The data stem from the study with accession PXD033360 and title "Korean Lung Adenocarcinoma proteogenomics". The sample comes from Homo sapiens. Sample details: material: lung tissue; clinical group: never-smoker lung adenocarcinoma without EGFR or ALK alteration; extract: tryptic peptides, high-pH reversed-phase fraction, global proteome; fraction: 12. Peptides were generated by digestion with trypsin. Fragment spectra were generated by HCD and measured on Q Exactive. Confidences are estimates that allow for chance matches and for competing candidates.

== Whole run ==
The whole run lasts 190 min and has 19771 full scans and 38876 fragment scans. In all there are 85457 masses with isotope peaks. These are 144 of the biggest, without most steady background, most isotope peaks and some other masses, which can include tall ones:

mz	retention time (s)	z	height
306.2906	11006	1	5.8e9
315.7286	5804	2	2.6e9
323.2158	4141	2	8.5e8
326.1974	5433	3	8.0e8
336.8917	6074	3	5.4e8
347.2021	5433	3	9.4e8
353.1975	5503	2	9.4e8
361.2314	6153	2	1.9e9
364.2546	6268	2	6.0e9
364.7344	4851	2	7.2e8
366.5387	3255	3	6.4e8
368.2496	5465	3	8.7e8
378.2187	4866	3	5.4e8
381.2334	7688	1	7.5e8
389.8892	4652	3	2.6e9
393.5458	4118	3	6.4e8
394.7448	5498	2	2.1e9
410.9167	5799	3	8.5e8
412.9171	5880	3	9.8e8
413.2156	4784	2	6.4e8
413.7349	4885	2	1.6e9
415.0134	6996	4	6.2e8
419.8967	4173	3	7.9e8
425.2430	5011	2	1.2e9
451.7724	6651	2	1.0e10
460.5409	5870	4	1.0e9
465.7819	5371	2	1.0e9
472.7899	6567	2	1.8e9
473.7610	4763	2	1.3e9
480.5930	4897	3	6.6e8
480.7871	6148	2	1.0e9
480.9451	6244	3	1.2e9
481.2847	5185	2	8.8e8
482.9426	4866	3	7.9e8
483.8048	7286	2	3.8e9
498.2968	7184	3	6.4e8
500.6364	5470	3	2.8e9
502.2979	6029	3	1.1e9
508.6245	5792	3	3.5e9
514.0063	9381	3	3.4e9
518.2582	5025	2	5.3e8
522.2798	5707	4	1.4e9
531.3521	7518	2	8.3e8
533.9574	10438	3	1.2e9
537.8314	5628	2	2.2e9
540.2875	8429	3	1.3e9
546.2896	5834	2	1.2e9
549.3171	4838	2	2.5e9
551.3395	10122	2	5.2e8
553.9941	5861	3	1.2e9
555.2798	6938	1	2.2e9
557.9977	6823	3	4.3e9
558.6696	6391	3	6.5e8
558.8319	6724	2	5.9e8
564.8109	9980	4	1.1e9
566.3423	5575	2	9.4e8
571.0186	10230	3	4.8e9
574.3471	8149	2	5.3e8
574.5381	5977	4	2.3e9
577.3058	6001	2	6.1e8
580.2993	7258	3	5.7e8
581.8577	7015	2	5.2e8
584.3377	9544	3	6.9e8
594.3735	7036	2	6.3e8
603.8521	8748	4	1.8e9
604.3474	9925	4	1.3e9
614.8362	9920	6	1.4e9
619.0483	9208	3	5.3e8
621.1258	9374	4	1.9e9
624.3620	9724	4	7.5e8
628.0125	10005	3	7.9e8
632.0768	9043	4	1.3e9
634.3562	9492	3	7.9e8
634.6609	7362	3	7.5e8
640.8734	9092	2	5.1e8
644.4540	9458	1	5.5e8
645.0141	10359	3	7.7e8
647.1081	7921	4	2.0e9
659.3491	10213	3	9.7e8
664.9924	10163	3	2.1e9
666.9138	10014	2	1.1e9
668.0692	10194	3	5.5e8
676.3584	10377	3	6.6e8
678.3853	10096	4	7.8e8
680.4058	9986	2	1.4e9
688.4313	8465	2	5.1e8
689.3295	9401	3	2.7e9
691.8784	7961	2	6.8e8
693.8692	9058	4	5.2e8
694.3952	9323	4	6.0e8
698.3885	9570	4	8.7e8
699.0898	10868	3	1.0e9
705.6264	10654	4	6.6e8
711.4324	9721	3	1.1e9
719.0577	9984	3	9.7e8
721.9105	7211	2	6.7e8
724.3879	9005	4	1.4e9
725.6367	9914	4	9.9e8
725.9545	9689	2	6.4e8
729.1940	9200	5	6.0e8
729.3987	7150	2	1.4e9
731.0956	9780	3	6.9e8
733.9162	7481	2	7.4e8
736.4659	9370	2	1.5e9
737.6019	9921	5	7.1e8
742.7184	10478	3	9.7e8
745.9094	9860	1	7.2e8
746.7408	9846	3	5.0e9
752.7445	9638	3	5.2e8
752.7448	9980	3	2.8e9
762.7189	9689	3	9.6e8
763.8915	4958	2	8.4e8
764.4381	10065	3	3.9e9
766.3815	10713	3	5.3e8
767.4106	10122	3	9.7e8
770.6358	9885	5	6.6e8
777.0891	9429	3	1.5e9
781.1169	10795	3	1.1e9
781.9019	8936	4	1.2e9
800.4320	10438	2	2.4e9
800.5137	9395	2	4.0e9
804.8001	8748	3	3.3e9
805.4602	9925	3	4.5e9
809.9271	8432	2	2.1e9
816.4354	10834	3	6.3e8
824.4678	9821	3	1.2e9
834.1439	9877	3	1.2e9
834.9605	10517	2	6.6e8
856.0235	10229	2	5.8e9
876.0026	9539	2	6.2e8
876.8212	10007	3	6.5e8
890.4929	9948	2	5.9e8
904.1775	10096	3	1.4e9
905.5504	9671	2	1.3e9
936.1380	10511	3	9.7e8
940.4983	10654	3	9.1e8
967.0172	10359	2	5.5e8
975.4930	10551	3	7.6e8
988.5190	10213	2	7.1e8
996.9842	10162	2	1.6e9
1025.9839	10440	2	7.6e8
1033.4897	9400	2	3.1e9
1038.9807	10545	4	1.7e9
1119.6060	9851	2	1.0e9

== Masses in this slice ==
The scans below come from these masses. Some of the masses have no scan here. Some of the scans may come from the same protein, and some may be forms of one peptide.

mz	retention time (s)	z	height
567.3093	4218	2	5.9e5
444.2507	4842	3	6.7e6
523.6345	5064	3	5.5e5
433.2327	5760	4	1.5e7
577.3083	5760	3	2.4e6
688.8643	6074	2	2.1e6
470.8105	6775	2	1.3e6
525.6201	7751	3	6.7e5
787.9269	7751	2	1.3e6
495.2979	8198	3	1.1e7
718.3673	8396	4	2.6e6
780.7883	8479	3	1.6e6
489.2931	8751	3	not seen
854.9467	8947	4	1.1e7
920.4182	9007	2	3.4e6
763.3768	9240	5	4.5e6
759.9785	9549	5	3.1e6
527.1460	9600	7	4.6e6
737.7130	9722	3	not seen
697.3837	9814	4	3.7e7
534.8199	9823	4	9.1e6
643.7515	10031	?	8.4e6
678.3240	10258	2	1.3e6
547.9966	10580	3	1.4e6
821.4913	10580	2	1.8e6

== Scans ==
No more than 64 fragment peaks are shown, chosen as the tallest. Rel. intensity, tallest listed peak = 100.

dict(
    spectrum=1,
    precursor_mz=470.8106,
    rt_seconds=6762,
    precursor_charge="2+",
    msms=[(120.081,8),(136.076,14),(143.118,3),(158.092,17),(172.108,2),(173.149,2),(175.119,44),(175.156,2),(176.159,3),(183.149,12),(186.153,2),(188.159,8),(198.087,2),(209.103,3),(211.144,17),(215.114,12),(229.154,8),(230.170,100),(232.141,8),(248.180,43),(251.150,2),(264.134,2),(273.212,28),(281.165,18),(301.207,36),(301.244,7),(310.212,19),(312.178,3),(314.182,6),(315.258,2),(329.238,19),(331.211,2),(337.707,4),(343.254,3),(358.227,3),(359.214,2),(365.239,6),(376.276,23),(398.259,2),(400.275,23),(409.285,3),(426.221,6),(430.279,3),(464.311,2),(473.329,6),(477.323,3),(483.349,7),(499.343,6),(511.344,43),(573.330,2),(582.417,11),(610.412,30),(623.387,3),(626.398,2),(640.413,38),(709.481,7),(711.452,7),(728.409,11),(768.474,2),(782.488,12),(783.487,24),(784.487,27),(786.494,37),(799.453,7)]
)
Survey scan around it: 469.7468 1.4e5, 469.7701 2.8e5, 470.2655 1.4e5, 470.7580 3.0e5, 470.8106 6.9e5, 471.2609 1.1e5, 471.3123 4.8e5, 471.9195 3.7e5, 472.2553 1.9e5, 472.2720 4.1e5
Sequence: [+229.1629]-APLVVGR
Reliability: 99%
Assignments: 230.170: intact tag | 175.119: y1 | 511.344: b3 | 640.413: y6 | 301.207: b1 | 610.412: b4 | 273.212: a1 | 310.212: PLV internal | 158.092: y1-NH3 | 215.114: y2-NH3 | 582.417: a4 | 232.141: y2 | 483.349: a3 | 709.481: b5 | 314.182: y3-NH3 | 623.387: y6-NH3 | 430.279: y4 | 331.211: y3 | 398.259: b2

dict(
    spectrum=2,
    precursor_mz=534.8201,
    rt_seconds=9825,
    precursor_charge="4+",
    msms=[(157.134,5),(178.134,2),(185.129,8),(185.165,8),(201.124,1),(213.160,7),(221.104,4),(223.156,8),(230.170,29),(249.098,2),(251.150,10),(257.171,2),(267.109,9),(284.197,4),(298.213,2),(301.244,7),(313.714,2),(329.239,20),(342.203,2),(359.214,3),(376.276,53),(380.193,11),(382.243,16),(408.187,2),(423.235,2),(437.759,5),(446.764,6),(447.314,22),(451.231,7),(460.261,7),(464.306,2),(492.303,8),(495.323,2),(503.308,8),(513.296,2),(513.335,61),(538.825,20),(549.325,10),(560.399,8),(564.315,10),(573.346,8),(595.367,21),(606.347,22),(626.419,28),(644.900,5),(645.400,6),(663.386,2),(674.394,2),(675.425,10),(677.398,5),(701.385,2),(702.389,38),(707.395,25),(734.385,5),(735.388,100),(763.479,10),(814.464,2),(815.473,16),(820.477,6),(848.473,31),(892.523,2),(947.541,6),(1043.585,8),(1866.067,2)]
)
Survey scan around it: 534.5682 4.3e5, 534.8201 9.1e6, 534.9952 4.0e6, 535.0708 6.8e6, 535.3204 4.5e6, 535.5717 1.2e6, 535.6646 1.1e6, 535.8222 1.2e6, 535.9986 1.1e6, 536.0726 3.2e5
Sequence: [+229.1629]-VYGGEIVLALEHLHK[+229.1629]
Reliability: 99%
Assignments: 735.388: b5 | 513.335: y2 | 376.276: y1 | 848.473: b6 | 230.170: intact tag | 626.419: y3 | 707.395: a5 | 606.347: b4 | 595.367: y8 2+ | 329.239: b1 | 538.825: y7 2+ | 382.243: y4 2+ | 380.193: LEH internal | 549.325: b3 | 251.150: HL internal | 763.479: y4 | 267.109: EH internal | 492.303: b2 | 185.165: IV-CO internal | 503.308: y6 2+ | 223.156: HL-CO internal | 185.129: LA internal | 213.160: IV internal | 451.231: ALEH internal | 301.244: a1 | 645.400: y9 2+ isotope | 820.477: a6 | 947.541: b7 | 446.764: y5 2+ | 157.134: LA-CO internal | 644.900: y9 2+ | 437.759: y5-H2O 2+ | 284.197: VLA internal | 249.098: EH-H2O internal | 313.714: y3 2+ | 495.323: y2-H2O | 257.171: y2 2+ | 342.203: EIV internal | 892.523: y5 | 298.213: LAL internal | 464.306: a2

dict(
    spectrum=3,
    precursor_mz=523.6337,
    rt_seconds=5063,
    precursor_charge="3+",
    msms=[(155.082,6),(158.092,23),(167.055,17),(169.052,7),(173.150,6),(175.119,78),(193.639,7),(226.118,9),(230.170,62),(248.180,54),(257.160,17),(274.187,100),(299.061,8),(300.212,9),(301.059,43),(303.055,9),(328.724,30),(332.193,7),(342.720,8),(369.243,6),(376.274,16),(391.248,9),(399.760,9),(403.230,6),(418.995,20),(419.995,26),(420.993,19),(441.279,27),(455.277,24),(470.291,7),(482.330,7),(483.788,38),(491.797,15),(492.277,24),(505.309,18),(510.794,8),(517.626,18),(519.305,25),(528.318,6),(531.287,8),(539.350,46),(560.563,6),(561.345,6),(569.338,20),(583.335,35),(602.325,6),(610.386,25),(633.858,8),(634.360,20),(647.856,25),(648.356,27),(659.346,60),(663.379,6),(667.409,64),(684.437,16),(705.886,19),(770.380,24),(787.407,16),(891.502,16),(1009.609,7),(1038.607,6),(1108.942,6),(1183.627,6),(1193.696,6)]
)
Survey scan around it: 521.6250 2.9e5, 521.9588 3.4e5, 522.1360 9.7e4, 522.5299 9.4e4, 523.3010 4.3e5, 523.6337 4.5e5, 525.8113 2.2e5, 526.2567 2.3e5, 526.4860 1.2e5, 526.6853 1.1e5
Sequence: [+229.1629]-RLGAGPQGAQEVR at M+1
Reliability: 99%
Assignments: 274.187: y2 | 175.119: y1 | 667.409: b5-NH3 | 230.170: intact tag | 659.346: y6 | 539.350: b3-NH3 | 483.788: b8 2+ | 583.335: b10 2+ | 648.356: b11 2+ isotope | 519.305: b9 2+ | 610.386: b4-NH3 | 647.856: b11 2+ | 770.380: y7-NH3 | 455.277: b7 2+ | 158.092: y1-NH3 | 517.626: p-NH3 3+ | 257.160: y2-NH3 | 787.407: y7 | 684.437: b5 | 226.118: PQ internal | 391.248: b6 2+ | 510.794: b9-NH3 2+ | 342.720: b5 2+ | 531.287: y4 | 482.330: b2-NH3 | 193.639: b1 2+ | 602.325: y5 | 403.230: y3 | 155.082: GP internal

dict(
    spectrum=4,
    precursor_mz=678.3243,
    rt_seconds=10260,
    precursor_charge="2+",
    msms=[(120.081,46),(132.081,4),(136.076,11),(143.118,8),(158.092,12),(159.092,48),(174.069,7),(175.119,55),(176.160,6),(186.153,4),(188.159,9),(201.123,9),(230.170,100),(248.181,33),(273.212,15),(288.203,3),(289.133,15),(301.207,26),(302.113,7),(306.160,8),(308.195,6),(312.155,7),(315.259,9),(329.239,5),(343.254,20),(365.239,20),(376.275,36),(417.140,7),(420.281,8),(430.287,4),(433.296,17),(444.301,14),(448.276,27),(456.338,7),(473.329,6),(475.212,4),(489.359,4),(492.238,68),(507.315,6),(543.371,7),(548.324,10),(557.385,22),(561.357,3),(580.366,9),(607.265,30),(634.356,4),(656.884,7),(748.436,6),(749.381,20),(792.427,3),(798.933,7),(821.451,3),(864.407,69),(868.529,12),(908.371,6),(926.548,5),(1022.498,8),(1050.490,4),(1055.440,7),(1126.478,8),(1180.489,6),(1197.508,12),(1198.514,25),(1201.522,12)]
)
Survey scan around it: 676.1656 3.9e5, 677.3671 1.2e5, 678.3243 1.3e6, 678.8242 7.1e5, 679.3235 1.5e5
Sequence: [+229.1629]-AFWDDWMR
Reliability: 99%
Assignments: 230.170: intact tag | 864.407: b5 | 492.238: y3 | 175.119: y1 | 159.092: imm. W | 120.081: imm. F | 607.265: y4 | 448.276: b2 | 301.207: b1 | 749.381: b4 | 289.133: y2-NH3 | 273.212: a1 | 158.092: y1-NH3 | 420.281: a2 | 306.160: y2 | 1022.498: a6 | 1055.440: y7 | 302.113: WD internal | 417.140: WDD internal | 908.371: y6 | 475.212: y3-NH3 | 1050.490: b6 | 634.356: b3

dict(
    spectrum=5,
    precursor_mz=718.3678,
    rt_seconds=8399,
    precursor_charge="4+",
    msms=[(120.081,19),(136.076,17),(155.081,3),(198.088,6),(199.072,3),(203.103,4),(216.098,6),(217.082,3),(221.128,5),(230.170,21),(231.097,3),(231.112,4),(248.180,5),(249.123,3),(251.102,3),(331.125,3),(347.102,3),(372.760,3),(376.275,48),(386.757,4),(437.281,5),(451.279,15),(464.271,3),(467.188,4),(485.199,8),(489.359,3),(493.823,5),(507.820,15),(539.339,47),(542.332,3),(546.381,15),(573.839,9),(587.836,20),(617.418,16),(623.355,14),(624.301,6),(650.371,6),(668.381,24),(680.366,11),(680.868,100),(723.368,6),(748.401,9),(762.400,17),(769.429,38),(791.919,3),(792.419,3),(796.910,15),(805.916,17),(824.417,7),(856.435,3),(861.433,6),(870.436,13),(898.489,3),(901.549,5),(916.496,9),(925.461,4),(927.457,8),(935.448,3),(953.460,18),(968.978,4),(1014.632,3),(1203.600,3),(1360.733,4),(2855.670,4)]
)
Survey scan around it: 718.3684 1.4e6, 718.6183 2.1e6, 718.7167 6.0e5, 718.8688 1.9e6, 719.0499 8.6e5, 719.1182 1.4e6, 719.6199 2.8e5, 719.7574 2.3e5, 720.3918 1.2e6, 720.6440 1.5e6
Sequence: [+229.1629]-K[+229.1629]GQELC[+57.0215]ADYSENTFTEYK[+229.1629]
Reliability: 99%
Assignments: 680.868: b8 2+ | 376.275: y1 | 539.339: y2 | 769.429: y4 | 668.381: y3 | 230.170: intact tag | 587.836: b6 2+ | 120.081: imm. F | 762.400: b9 2+ | 805.916: b10 2+ | 136.076: imm. Y | 507.820: b5 2+ | 451.279: b4 2+ | 796.910: b10-H2O 2+ | 623.355: b7 2+ | 870.436: b11 2+ | 916.496: y5 | 927.457: b12 2+ | 861.433: b11-H2O 2+ | 216.098: NT internal | 650.371: y3-H2O | 198.088: NT-H2O internal | 221.128: TF-CO internal | 901.549: b4 | 1360.733: b8 | 968.978: b13-H2O 2+ | 203.103: TE-CO internal | 386.757: b3 2+ | 231.112: TF-H2O internal | 1014.632: b5 | 217.082: SE internal | 249.123: TF internal | 231.097: TE internal | 347.102: C[+57.0215]AD internal | 331.125: SEN internal | 898.489: y5-H2O | 251.102: YS internal | 199.072: SE-H2O internal

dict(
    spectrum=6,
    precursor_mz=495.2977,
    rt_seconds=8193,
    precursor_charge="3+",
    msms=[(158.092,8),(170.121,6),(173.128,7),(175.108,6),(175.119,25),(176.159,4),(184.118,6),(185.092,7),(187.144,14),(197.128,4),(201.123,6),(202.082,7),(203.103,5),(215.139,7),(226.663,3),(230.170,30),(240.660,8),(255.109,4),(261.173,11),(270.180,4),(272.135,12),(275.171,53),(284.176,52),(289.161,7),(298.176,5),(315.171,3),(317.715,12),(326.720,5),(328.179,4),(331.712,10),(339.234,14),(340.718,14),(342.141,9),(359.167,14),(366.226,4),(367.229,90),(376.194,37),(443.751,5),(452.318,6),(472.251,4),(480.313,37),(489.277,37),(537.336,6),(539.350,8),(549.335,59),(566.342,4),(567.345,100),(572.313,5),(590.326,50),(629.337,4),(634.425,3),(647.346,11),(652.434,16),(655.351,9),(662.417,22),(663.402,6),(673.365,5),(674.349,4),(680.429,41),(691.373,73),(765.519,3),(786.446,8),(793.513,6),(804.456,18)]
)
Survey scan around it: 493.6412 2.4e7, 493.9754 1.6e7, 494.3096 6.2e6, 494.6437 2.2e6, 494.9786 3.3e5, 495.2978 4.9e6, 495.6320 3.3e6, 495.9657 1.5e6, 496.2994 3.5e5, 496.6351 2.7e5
Sequence: [+229.1629]-HLSLLTTLSNR
Reliability: 99%
Assignments: 567.345: b3 | 367.229: b1 | 691.373: y6 | 549.335: b3-H2O | 275.171: b3-H2O 2+ | 284.176: b3 2+ | 590.326: y5 | 680.429: b4 | 480.313: b2 | 489.277: y4 | 376.194: y3 | 230.170: intact tag | 175.119: y1 | 662.417: b4-H2O | 804.456: y7 | 652.434: a4 | 339.234: a1 | 340.718: b4 2+ | 359.167: y3-NH3 | 187.144: LT-CO internal | 272.135: y2-NH3 | 331.712: b4-H2O 2+ | 539.350: a3 | 158.092: y1-NH3 | 240.660: b2 2+ | 786.446: y7-H2O | 289.161: y2 | 185.092: TT-H2O internal | 215.139: LT internal | 202.082: SN internal | 173.128: LS-CO internal | 793.513: b5 | 175.108: TT-CO internal | 201.123: LS internal | 452.318: a2 | 184.118: b1 2+ | 673.365: y6-H2O | 203.103: TT internal | 572.313: y5-H2O | 674.349: y6-NH3 | 197.128: LT-H2O internal | 472.251: y4-NH3 | 765.519: a5

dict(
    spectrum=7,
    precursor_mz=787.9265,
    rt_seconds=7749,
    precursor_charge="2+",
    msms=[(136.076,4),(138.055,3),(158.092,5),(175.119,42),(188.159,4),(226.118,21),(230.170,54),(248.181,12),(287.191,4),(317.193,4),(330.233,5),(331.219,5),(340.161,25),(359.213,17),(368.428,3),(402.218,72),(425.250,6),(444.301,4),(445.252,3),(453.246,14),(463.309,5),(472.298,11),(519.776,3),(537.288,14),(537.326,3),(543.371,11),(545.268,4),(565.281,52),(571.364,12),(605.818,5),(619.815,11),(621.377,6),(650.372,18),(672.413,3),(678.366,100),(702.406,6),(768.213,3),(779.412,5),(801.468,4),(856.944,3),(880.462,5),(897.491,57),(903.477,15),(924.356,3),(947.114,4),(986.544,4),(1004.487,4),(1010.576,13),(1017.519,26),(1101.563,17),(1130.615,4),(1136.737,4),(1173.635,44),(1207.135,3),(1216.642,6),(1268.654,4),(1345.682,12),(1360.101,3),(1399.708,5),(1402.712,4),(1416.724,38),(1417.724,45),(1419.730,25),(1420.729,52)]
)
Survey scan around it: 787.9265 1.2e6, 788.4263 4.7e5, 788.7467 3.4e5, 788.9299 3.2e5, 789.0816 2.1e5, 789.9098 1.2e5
Sequence: [+229.1629]-GDYLPQNIQAAR
Reliability: 99%
Assignments: 678.366: b4 | 402.218: b2 | 897.491: y8 | 230.170: intact tag | 565.281: b3 | 1173.635: y10 | 175.119: y1 | 1017.519: b7 | 340.161: PQN internal | 226.118: PQ internal | 650.372: a4 | 903.477: b6 | 537.288: a3 | 453.246: LPQN internal | 1010.576: y9 | 158.092: y1-NH3 | 779.412: p-NH3 2+ | 880.462: y8-NH3 | 136.076: imm. Y | 287.191: b1 | 317.193: y3 | 445.252: y4

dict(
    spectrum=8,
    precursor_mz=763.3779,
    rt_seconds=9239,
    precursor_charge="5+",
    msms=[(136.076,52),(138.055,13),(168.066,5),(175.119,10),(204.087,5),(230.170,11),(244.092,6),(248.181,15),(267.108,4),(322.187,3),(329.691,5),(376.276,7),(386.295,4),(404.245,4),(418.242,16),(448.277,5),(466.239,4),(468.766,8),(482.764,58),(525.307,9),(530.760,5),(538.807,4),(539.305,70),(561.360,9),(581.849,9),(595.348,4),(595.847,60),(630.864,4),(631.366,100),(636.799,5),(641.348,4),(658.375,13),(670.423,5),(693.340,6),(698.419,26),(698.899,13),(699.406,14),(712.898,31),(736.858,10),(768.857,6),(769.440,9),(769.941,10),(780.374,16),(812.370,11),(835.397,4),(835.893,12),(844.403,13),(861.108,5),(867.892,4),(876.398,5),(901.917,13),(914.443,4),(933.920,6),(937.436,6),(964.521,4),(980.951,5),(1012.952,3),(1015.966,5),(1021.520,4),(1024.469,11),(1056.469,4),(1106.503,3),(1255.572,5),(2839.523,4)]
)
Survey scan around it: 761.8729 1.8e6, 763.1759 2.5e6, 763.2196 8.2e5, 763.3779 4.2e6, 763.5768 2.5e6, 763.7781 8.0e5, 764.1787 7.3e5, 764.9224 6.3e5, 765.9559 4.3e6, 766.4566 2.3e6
Sequence: [+229.1629]-AFIHHELLAYLYSSADQSSLM[+15.9949]EESADQAQRR at M+1
Reliability: 99%
Assignments: 631.366: b9 2+ | 539.305: b7 2+ | 595.847: b8 2+ | 482.764: b6 2+ | 136.076: imm. Y | 712.898: b10 2+ | 698.419: b4 | 780.374: y14-CH4SO 2+ | 418.242: b5 2+ | 658.375: y5 | 901.917: y16-CH4SO 2+ | 844.403: y15-CH4SO 2+ | 230.170: intact tag | 812.370: y14 2+ | 1024.469: y19-CH4SO 2+ | 736.858: y13-CH4SO 2+ | 769.941: b11 2+ isotope | 175.119: y1 | 561.360: b3 | 769.440: b11 2+ | 933.920: y16 2+ | 768.857: y13 2+ | 244.092: DQ internal | 329.691: y5 2+ | 876.398: y15 2+ | 530.760: y9 2+ | 670.423: a4 | 448.277: b2 | 980.951: y18-CH4SO 2+ | 867.892: y15-NH3 2+ | 1056.469: y19 2+ | 466.239: y8 2+ | 267.108: HE internal | 914.443: y8-NH3 | 964.521: b6 | 641.348: y5-NH3 | 1012.952: y18 2+

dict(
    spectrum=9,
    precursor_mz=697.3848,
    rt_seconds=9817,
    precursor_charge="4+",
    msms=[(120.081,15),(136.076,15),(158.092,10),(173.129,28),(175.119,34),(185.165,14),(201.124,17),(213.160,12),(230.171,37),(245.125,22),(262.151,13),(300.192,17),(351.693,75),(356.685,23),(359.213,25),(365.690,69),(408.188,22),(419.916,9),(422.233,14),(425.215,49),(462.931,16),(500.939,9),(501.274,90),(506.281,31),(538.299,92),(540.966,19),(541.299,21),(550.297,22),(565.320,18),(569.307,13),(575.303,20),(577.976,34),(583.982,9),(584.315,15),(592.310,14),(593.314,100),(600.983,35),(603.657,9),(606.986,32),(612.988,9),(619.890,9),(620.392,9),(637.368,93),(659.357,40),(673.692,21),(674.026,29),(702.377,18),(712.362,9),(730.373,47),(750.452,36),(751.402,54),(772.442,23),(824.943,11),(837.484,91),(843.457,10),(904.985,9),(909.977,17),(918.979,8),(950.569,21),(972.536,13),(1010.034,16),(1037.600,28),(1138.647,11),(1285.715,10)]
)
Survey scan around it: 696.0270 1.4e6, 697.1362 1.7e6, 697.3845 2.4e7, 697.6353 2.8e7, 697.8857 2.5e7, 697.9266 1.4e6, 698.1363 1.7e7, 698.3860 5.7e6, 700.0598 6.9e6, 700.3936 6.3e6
Sequence: [+229.1629]-EFSHLGK[+229.1629]EDFTSLSLVLYSR
Reliability: 99%
Assignments: 593.314: b3 | 637.368: y5 | 538.299: y4 | 837.484: y7 | 501.274: b9 3+ | 365.690: b4 2+ | 751.402: b9 2+ | 425.215: y3 | 730.373: b4 | 659.357: GK[+229.1629]ED internal | 230.171: intact tag | 750.452: y6 | 175.119: y1 | 506.281: b2 | 173.129: SL-CO internal | 1037.600: y9 | 359.213: b1 | 356.685: b4-H2O 2+ | 408.188: y3-NH3 | 550.297: b10 3+ | 245.125: y2-NH3 | 950.569: y8 | 575.303: b3-H2O | 565.320: a3 | 702.377: a4 | 909.977: b12-H2O 2+ | 300.192: SLV internal | 201.124: SL internal | 1010.034: b14-H2O 2+ | 462.931: b8 3+ | 136.076: imm. Y | 584.315: b11 3+ isotope | 120.081: imm. F | 422.233: b5 2+ | 185.165: LV-CO internal | 262.151: y2 | 972.536: y15 2+ | 213.160: LV internal | 824.943: b10 2+ | 1138.647: y10 | 843.457: b5 | 1285.715: y11 | 158.092: y1-NH3 | 612.988: b12 3+ | 419.916: b7 3+ | 712.362: b4-H2O | 583.982: b11 3+ | 918.979: b12 2+

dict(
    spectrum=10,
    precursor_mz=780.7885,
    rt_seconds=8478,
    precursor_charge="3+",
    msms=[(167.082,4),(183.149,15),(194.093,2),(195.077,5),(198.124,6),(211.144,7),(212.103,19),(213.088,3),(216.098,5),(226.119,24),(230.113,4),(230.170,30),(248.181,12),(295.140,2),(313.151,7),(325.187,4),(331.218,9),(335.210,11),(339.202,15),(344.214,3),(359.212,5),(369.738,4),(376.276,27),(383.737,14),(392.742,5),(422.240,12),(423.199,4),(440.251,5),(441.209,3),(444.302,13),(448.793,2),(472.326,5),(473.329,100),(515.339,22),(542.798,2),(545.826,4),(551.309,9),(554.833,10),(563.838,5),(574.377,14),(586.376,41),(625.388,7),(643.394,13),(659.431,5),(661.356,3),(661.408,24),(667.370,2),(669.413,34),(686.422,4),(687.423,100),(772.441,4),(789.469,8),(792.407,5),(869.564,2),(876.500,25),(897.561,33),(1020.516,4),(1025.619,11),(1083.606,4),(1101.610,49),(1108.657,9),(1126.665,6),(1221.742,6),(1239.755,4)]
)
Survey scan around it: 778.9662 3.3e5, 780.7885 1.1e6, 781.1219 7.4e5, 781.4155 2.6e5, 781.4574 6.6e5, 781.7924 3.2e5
Sequence: [+229.1629]-TIAATPIQTLPQSQSTPK[+229.1629]
Reliability: 99%
Assignments: 687.423: b5 | 473.329: y2 | 1101.610: y8 | 586.376: b4 | 669.413: b5-H2O | 897.561: b7 | 230.170: intact tag | 376.276: y1 | 876.500: y6 | 661.408: y4 | 226.119: PQ internal | 515.339: b3 | 212.103: QT-H2O internal | 183.149: PI-CO internal | 339.202: PIQ internal | 574.377: y3 | 444.302: b2 | 643.394: y4-H2O | 1025.619: b8 | 1108.657: b9-H2O | 331.218: b1 | 551.309: y8 2+ | 789.469: y5 | 211.144: PI internal | 313.151: PQS internal | 198.124: PQ-CO internal | 1126.665: b9 | 1221.742: b10-H2O | 659.431: a5 | 216.098: QS internal | 440.251: TPIQ internal | 230.113: QT internal | 772.441: y5-NH3 | 1239.755: b10 | 1083.606: y8-H2O | 441.209: PQSQ internal | 869.564: a7 | 542.798: y8-NH3 2+ | 295.140: PQS-H2O internal

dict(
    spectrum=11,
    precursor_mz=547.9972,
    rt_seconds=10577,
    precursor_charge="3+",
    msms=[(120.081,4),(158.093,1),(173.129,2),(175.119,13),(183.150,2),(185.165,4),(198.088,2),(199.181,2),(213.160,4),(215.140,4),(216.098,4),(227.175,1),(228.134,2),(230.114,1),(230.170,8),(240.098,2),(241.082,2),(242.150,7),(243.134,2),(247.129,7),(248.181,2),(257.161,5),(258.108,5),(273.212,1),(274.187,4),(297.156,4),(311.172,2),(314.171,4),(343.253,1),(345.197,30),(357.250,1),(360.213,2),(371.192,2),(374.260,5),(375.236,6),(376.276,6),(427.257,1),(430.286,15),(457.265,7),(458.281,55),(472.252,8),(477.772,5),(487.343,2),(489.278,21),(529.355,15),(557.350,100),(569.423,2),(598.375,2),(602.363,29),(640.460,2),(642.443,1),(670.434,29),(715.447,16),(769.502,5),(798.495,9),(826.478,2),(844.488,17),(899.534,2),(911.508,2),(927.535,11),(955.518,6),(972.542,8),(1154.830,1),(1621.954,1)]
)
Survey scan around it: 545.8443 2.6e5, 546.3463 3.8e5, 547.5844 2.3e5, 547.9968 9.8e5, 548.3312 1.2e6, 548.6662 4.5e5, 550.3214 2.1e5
Sequence: [+229.1629]-DLVIQELINTVR
Reliability: 99%
Assignments: 557.350: b3 | 458.281: b2 | 345.197: b1 | 670.434: b4 | 602.363: y5 | 489.278: y4 | 844.488: y7 | 715.447: y6 | 430.286: a2 | 529.355: a3 | 175.119: y1 | 927.535: b6 | 798.495: b5 | 230.170: intact tag | 972.542: y8 | 472.252: y4-NH3 | 242.150: IQ internal | 955.518: y8-NH3 | 375.236: y3 | 477.772: y8-H2O 2+ | 258.108: QE internal | 257.161: y2-NH3 | 216.098: NT internal | 185.165: LV-CO internal | 213.160: LV internal | 274.187: y2 | 215.140: EL-CO internal | 240.098: QE-H2O internal | 826.478: y7-H2O | 199.181: LI-CO internal | 371.192: IQE internal | 243.134: EL internal | 228.134: IN internal | 198.088: NT-H2O internal | 899.534: a6 | 642.443: a4 | 227.175: LI internal | 230.114: QE-CO internal | 158.093: y1-NH3

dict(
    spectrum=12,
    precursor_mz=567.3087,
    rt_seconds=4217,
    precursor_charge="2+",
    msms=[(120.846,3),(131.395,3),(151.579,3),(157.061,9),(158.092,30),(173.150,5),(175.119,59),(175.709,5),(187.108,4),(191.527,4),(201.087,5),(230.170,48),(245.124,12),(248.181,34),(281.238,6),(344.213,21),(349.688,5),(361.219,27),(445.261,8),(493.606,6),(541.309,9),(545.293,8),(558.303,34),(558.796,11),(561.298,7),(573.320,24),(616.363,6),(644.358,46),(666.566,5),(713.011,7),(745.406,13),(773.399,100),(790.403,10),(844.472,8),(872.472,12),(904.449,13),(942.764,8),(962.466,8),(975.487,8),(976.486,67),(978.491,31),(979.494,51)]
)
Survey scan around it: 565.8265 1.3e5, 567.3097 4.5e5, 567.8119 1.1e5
Sequence: [+229.1629]-NTQAEVSR
Reliability: 99%
Assignments: 773.399: b5 | 175.119: y1 | 230.170: intact tag | 644.358: b4 | 558.303: p-H2O 2+ | 158.092: y1-NH3 | 361.219: y3 | 573.320: b3 | 344.213: b1 | 745.406: a5 | 245.124: y2-NH3 | 872.472: b6 | 558.796: p-NH3 2+ | 790.403: y7 | 445.261: b2 | 844.472: a6 | 561.298: y5 | 616.363: a4 | 201.087: AE internal | 187.108: VS internal

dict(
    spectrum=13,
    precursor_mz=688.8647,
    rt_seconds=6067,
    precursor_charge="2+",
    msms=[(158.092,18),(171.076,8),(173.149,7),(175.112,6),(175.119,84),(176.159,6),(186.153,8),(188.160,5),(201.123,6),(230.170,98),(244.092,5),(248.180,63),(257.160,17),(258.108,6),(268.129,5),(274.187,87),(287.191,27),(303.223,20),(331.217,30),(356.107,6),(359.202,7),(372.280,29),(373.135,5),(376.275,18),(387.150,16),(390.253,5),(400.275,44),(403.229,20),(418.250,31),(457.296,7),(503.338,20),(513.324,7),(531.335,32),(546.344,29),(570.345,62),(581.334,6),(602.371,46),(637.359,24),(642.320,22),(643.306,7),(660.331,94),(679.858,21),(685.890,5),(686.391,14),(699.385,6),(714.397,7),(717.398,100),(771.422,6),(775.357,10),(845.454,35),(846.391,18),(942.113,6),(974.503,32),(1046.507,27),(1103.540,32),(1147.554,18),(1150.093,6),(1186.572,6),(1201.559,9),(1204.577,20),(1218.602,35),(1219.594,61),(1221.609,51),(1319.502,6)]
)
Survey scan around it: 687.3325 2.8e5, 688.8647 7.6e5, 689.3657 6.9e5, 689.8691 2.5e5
Sequence: [+229.1629]-TSLADQEEVR
Reliability: 99%
Assignments: 717.398: b5 | 230.170: intact tag | 660.331: y5 | 274.187: y2 | 175.119: y1 | 602.371: b4 | 845.454: b6 | 974.503: b7 | 1103.540: b8 | 531.335: b3 | 418.250: b2 | 331.217: b1 | 1046.507: y9 | 642.320: y5-H2O | 679.858: p-H2O 2+ | 503.338: a3 | 403.229: y3 | 303.223: a1 | 158.092: y1-NH3 | 846.391: y7 | 257.160: y2-NH3 | 387.150: QEE internal | 775.357: y6 | 643.306: y5-NH3 | 513.324: b3-H2O | 258.108: QE internal | 699.385: b5-H2O | 201.123: SL internal | 244.092: DQ internal | 390.253: a2 | 373.135: DQE internal

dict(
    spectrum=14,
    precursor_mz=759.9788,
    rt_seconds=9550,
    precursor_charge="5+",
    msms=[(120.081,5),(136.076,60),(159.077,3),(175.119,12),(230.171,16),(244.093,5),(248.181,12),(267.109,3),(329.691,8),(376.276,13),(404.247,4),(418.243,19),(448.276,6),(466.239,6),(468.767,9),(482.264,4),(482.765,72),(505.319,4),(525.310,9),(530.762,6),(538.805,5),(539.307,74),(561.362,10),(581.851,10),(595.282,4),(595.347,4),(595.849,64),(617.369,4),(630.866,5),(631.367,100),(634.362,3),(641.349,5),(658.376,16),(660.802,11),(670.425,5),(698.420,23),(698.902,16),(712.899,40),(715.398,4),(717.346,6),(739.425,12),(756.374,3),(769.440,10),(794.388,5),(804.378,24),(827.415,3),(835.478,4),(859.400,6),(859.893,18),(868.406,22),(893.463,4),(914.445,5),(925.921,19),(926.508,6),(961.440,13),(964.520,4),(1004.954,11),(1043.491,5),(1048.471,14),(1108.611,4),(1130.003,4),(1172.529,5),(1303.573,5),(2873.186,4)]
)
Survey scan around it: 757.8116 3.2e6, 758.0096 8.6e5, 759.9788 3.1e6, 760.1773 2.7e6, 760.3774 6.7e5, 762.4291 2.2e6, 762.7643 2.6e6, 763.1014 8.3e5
Sequence: [+229.1629]-AFIHHELLAYLYSSADQSSLMEESADQAQRR
Reliability: 99%
Assignments: 631.367: b9 2+ | 539.307: b7 2+ | 482.765: b6 2+ | 595.849: b8 2+ | 136.076: imm. Y | 712.899: b10 2+ | 804.378: y14 2+ | 698.420: b4 | 868.406: y15 2+ | 925.921: y16 2+ | 418.243: b5 2+ | 859.893: y15-NH3 2+ | 230.171: intact tag | 658.376: y5 | 1048.471: y19 2+ | 961.440: y17 2+ | 175.119: y1 | 1004.954: y18 2+ | 660.802: y11 2+ | 561.362: b3 | 769.440: b11 2+ | 329.691: y5 2+ | 448.276: b2 | 466.239: y8 2+ | 717.346: y12 2+ | 530.762: y9 2+ | 859.400: y15-H2O 2+ | 244.093: DQ internal | 1172.529: y10-NH3 | 641.349: y5-NH3 | 1043.491: y9-NH3 | 670.425: a4 | 914.445: y8-NH3 | 120.081: imm. F | 1130.003: y20 2+ | 835.478: b5 | 595.282: y10 2+ | 964.520: b6 | 159.077: SA internal | 756.374: p-H2O 5+ | 827.415: y7-NH3 | 267.109: HE internal

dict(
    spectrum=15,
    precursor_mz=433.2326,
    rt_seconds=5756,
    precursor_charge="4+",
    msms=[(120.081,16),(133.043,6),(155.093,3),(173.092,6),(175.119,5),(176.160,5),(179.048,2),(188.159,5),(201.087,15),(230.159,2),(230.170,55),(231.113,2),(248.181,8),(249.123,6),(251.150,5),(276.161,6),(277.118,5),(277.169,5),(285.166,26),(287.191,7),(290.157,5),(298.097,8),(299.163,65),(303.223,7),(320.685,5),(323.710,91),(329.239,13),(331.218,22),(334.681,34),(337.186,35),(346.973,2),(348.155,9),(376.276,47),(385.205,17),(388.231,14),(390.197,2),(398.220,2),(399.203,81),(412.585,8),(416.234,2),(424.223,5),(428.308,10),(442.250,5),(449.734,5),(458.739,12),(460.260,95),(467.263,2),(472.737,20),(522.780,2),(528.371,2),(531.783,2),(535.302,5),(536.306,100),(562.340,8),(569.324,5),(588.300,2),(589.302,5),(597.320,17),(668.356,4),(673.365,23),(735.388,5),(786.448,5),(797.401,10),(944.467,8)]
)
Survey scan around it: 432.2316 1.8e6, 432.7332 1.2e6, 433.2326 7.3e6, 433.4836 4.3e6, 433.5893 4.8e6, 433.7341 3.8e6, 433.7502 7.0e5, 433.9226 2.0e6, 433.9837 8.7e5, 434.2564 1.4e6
Sequence: [+229.1629]-TEHAEFLHC[+57.0215]K[+229.1629]
Reliability: 99%
Assignments: 536.306: y2 | 460.260: b2 | 399.203: b5 2+ | 299.163: b3 2+ | 230.170: intact tag | 376.276: y1 | 337.186: y3 2+ | 334.681: b4 2+ | 673.365: y3 | 331.218: b1 | 472.737: b6 2+ | 597.320: b3 | 120.081: imm. F | 201.087: AE internal | 797.401: b5 | 348.155: AEF internal | 944.467: b6 | 298.097: HC[+57.0215] internal | 303.223: a1 | 133.043: imm. C(cam) | 173.092: AE-CO internal | 249.123: EF-CO internal | 277.118: EF internal | 569.324: a3 | 290.157: b3-H2O 2+ | 442.250: b2-H2O | 424.223: y8 3+ | 251.150: LH internal | 786.448: y4 | 668.356: b4 | 531.783: y6 2+ | 467.263: y5 2+ | 398.220: FLH internal | 390.197: b5-H2O 2+ | 522.780: y6-H2O 2+

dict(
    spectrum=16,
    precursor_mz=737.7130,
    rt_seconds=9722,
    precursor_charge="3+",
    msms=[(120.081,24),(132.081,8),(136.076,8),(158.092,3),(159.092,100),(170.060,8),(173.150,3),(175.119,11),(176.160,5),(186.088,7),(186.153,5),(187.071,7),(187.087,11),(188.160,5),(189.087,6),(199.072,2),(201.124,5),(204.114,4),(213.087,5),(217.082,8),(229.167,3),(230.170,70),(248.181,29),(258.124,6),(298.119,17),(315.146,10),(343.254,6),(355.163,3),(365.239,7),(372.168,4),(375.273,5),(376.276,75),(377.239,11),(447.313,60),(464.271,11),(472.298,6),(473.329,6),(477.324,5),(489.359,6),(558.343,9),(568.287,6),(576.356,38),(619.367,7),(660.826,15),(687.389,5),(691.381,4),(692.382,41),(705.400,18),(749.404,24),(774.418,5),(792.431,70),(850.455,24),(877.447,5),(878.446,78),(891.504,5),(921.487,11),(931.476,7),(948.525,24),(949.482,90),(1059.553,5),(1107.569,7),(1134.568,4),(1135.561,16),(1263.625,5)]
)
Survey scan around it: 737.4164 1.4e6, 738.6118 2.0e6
Sequence: [+229.1629]-FSLDGEAWQGVSEEAK[+229.1629]
Reliability: 99%
Assignments: 159.092: imm. W | 949.482: b7 | 878.446: b6 | 376.276: y1 | 230.170: intact tag | 792.431: y5 | 447.313: y2 | 692.382: b4 | 576.356: y3 | 948.525: y7 | 850.455: a6 | 120.081: imm. F | 749.404: b5 | 705.400: y4 | 1135.561: b8 | 921.487: a7 | 464.271: b2 | 377.239: b1 | 315.146: WQ internal | 558.343: y3-H2O | 217.082: SE internal | 1107.569: a8 | 931.476: b7-H2O | 186.088: QG internal | 187.071: GE internal | 258.124: AW internal | 189.087: SE-CO internal | 774.418: y5-H2O | 1059.553: y8-NH3 | 201.124: SL internal | 687.389: y4-H2O | 891.504: y6 | 1263.625: b9 | 372.168: WQG internal | 158.092: QG-CO internal | 199.072: SE-H2O internal

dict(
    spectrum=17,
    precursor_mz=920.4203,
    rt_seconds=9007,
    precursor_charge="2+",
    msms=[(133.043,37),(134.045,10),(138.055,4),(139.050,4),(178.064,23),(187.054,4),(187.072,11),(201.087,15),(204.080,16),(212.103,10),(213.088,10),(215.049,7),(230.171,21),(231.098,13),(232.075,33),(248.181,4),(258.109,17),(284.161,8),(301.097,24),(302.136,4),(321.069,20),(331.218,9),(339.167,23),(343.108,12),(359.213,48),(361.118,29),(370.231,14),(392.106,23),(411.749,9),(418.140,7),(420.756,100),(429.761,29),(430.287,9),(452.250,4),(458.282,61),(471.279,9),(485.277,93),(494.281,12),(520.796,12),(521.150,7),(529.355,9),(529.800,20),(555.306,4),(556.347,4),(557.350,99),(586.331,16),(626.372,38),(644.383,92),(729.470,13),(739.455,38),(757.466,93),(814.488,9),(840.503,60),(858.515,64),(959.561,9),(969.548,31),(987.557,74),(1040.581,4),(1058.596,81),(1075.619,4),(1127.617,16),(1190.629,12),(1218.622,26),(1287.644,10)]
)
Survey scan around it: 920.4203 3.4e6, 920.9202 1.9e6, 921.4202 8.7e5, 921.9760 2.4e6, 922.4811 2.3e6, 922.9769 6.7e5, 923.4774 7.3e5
Sequence: [+229.1629]-EVVSLTEAC[+57.0215]C[+57.0215]AEGAD
Reliability: 99%
Assignments: 557.350: b3 | 757.466: b5 | 644.383: b4 | 1058.596: b8 | 987.557: b7 | 858.515: b6 | 458.282: b2 | 840.503: b6-H2O | 359.213: b1 | 626.372: b4-H2O | 739.455: b5-H2O | 133.043: imm. C(cam) | 232.075: AC[+57.0215] internal | 969.548: b7-H2O | 361.118: EAC[+57.0215] internal | 1218.622: b9 | 392.106: AC[+57.0215]C[+57.0215] internal | 230.171: intact tag | 321.069: C[+57.0215]C[+57.0215] internal | 258.109: AEG internal | 204.080: AC[+57.0215]-CO internal | 201.087: EA internal | 729.470: a5 | 231.098: TE internal | 1190.629: a9 | 343.108: EAC[+57.0215]-H2O internal | 187.072: y2-H2O | 213.088: TE-H2O internal | 134.045: y1 | 959.561: a7 | 430.287: a2 | 529.355: a3 | 331.218: a1 | 521.150: EAC[+57.0215]C[+57.0215] internal | 418.140: C[+57.0215]AEG internal | 1040.581: b8-H2O | 302.136: TEA internal

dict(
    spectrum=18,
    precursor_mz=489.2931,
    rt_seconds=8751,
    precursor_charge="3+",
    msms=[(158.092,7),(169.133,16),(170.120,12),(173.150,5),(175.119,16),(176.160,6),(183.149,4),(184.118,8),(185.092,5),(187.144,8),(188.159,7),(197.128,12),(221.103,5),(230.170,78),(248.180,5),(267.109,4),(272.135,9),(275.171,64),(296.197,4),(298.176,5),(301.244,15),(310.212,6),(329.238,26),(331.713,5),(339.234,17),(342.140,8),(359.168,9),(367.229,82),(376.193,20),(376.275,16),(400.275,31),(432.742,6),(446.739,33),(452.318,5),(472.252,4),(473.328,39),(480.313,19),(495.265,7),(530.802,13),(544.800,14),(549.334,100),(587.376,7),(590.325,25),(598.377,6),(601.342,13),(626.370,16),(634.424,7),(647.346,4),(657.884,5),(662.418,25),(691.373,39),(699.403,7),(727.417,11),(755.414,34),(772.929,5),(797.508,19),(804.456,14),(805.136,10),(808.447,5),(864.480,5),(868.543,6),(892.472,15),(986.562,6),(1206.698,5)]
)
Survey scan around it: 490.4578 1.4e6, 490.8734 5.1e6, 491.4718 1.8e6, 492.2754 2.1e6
Relative to scan 6, the neutral mass is about 18.01 Da lighter. The peaks in common include scan 6's b1, b1 2+, b2, y1, y3, y5, y6 and y7. Shifted by that mass, divided by the ion's charge: scan 6's b3 to 549.334, b3 2+ to 275.171, b4 to 662.418, b4 2+ to 331.713.
Sequence: [+229.1629]-HLS[-18.0106]LLTTLSNR
Reliability: 90%
Assignments: 549.334: b3 | 367.229: b1 | 230.170: intact tag | 275.171: b3 2+ | 691.373: y6 | 590.325: y5 | 662.418: b4 | 376.193: y3 | 480.313: b2 | 339.234: a1 | 175.119: y1 | 804.456: y7 | 272.135: y2-NH3 | 359.168: y3-NH3 | 184.118: b1 2+ | 634.424: a4 | 158.092: y1-NH3 | 986.562: y9 | 331.713: b4 2+ | 452.318: a2 | 472.252: y4-NH3 | 296.197: LS[-18.0106]L internal

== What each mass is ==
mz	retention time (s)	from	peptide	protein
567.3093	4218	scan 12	[+229.1629]-NTQAEVSR	RPS6KA4
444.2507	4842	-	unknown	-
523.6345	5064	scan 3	[+229.1629]-RLGAGPQGAQEVR at M+1	RPS6KA4
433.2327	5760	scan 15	[+229.1629]-TEHAEFLHC[+57.0215]K[+229.1629]	DNM2
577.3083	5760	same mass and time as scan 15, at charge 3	[+229.1629]-TEHAEFLHC[+57.0215]K[+229.1629]	DNM2
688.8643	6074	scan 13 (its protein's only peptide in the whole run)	[+229.1629]-TSLADQEEVR	ATP8A1 (rests on one peptide)
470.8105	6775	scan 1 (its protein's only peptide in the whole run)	[+229.1629]-APLVVGR	FAM20B (rests on one peptide)
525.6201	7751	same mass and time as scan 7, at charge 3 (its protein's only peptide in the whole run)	[+229.1629]-GDYLPQNIQAAR	SEL1L (rests on one peptide)
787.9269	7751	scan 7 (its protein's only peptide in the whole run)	[+229.1629]-GDYLPQNIQAAR	SEL1L (rests on one peptide)
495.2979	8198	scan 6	[+229.1629]-HLSLLTTLSNR	GC
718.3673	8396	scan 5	[+229.1629]-K[+229.1629]GQELC[+57.0215]ADYSENTFTEYK[+229.1629]	GC
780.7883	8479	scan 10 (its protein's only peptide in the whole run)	[+229.1629]-TIAATPIQTLPQSQSTPK[+229.1629]	POU2F1 (rests on one peptide)
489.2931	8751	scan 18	[+229.1629]-HLS[-18.0106]LLTTLSNR	GC
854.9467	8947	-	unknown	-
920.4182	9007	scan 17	[+229.1629]-EVVSLTEAC[+57.0215]C[+57.0215]AEGAD	GC
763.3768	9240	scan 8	[+229.1629]-AFIHHELLAYLYSSADQSSLM[+15.9949]EESADQAQRR at M+1	DNM2
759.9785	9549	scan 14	[+229.1629]-AFIHHELLAYLYSSADQSSLMEESADQAQRR	DNM2
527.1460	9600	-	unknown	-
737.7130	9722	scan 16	[+229.1629]-FSLDGEAWQGVSEEAK[+229.1629]	RPS6KA4
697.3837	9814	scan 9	[+229.1629]-EFSHLGK[+229.1629]EDFTSLSLVLYSR	GC
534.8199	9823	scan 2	[+229.1629]-VYGGEIVLALEHLHK[+229.1629]	RPS6KA4
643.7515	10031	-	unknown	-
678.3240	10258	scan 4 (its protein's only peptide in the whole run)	[+229.1629]-AFWDDWMR	MGAT1 (rests on one peptide)
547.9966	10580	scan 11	[+229.1629]-DLVIQELINTVR	DNM2
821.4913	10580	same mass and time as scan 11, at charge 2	[+229.1629]-DLVIQELINTVR	DNM2

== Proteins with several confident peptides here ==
- Scans 2, 3, 12 and 16: 4 peptides of Ribosomal protein S6 kinase alpha-4 (RPS6KA4, O75676). These scans cover residues 140-154, 245-252, 284-296 and 633-648 of its 772 residues.
- Scans 5, 6, 9, 17 and 18: 4 peptides of Vitamin D-binding protein (GC, P02774). These scans cover residues 31-50, 66-80, 208-218 and 402-419 of its 474 residues.
- Scans 8, 11, 14 and 15: 3 peptides of Dynamin-2 (DNM2, P50570). These scans cover residues 78-87, 429-440 and 689-719 of its 870 residues.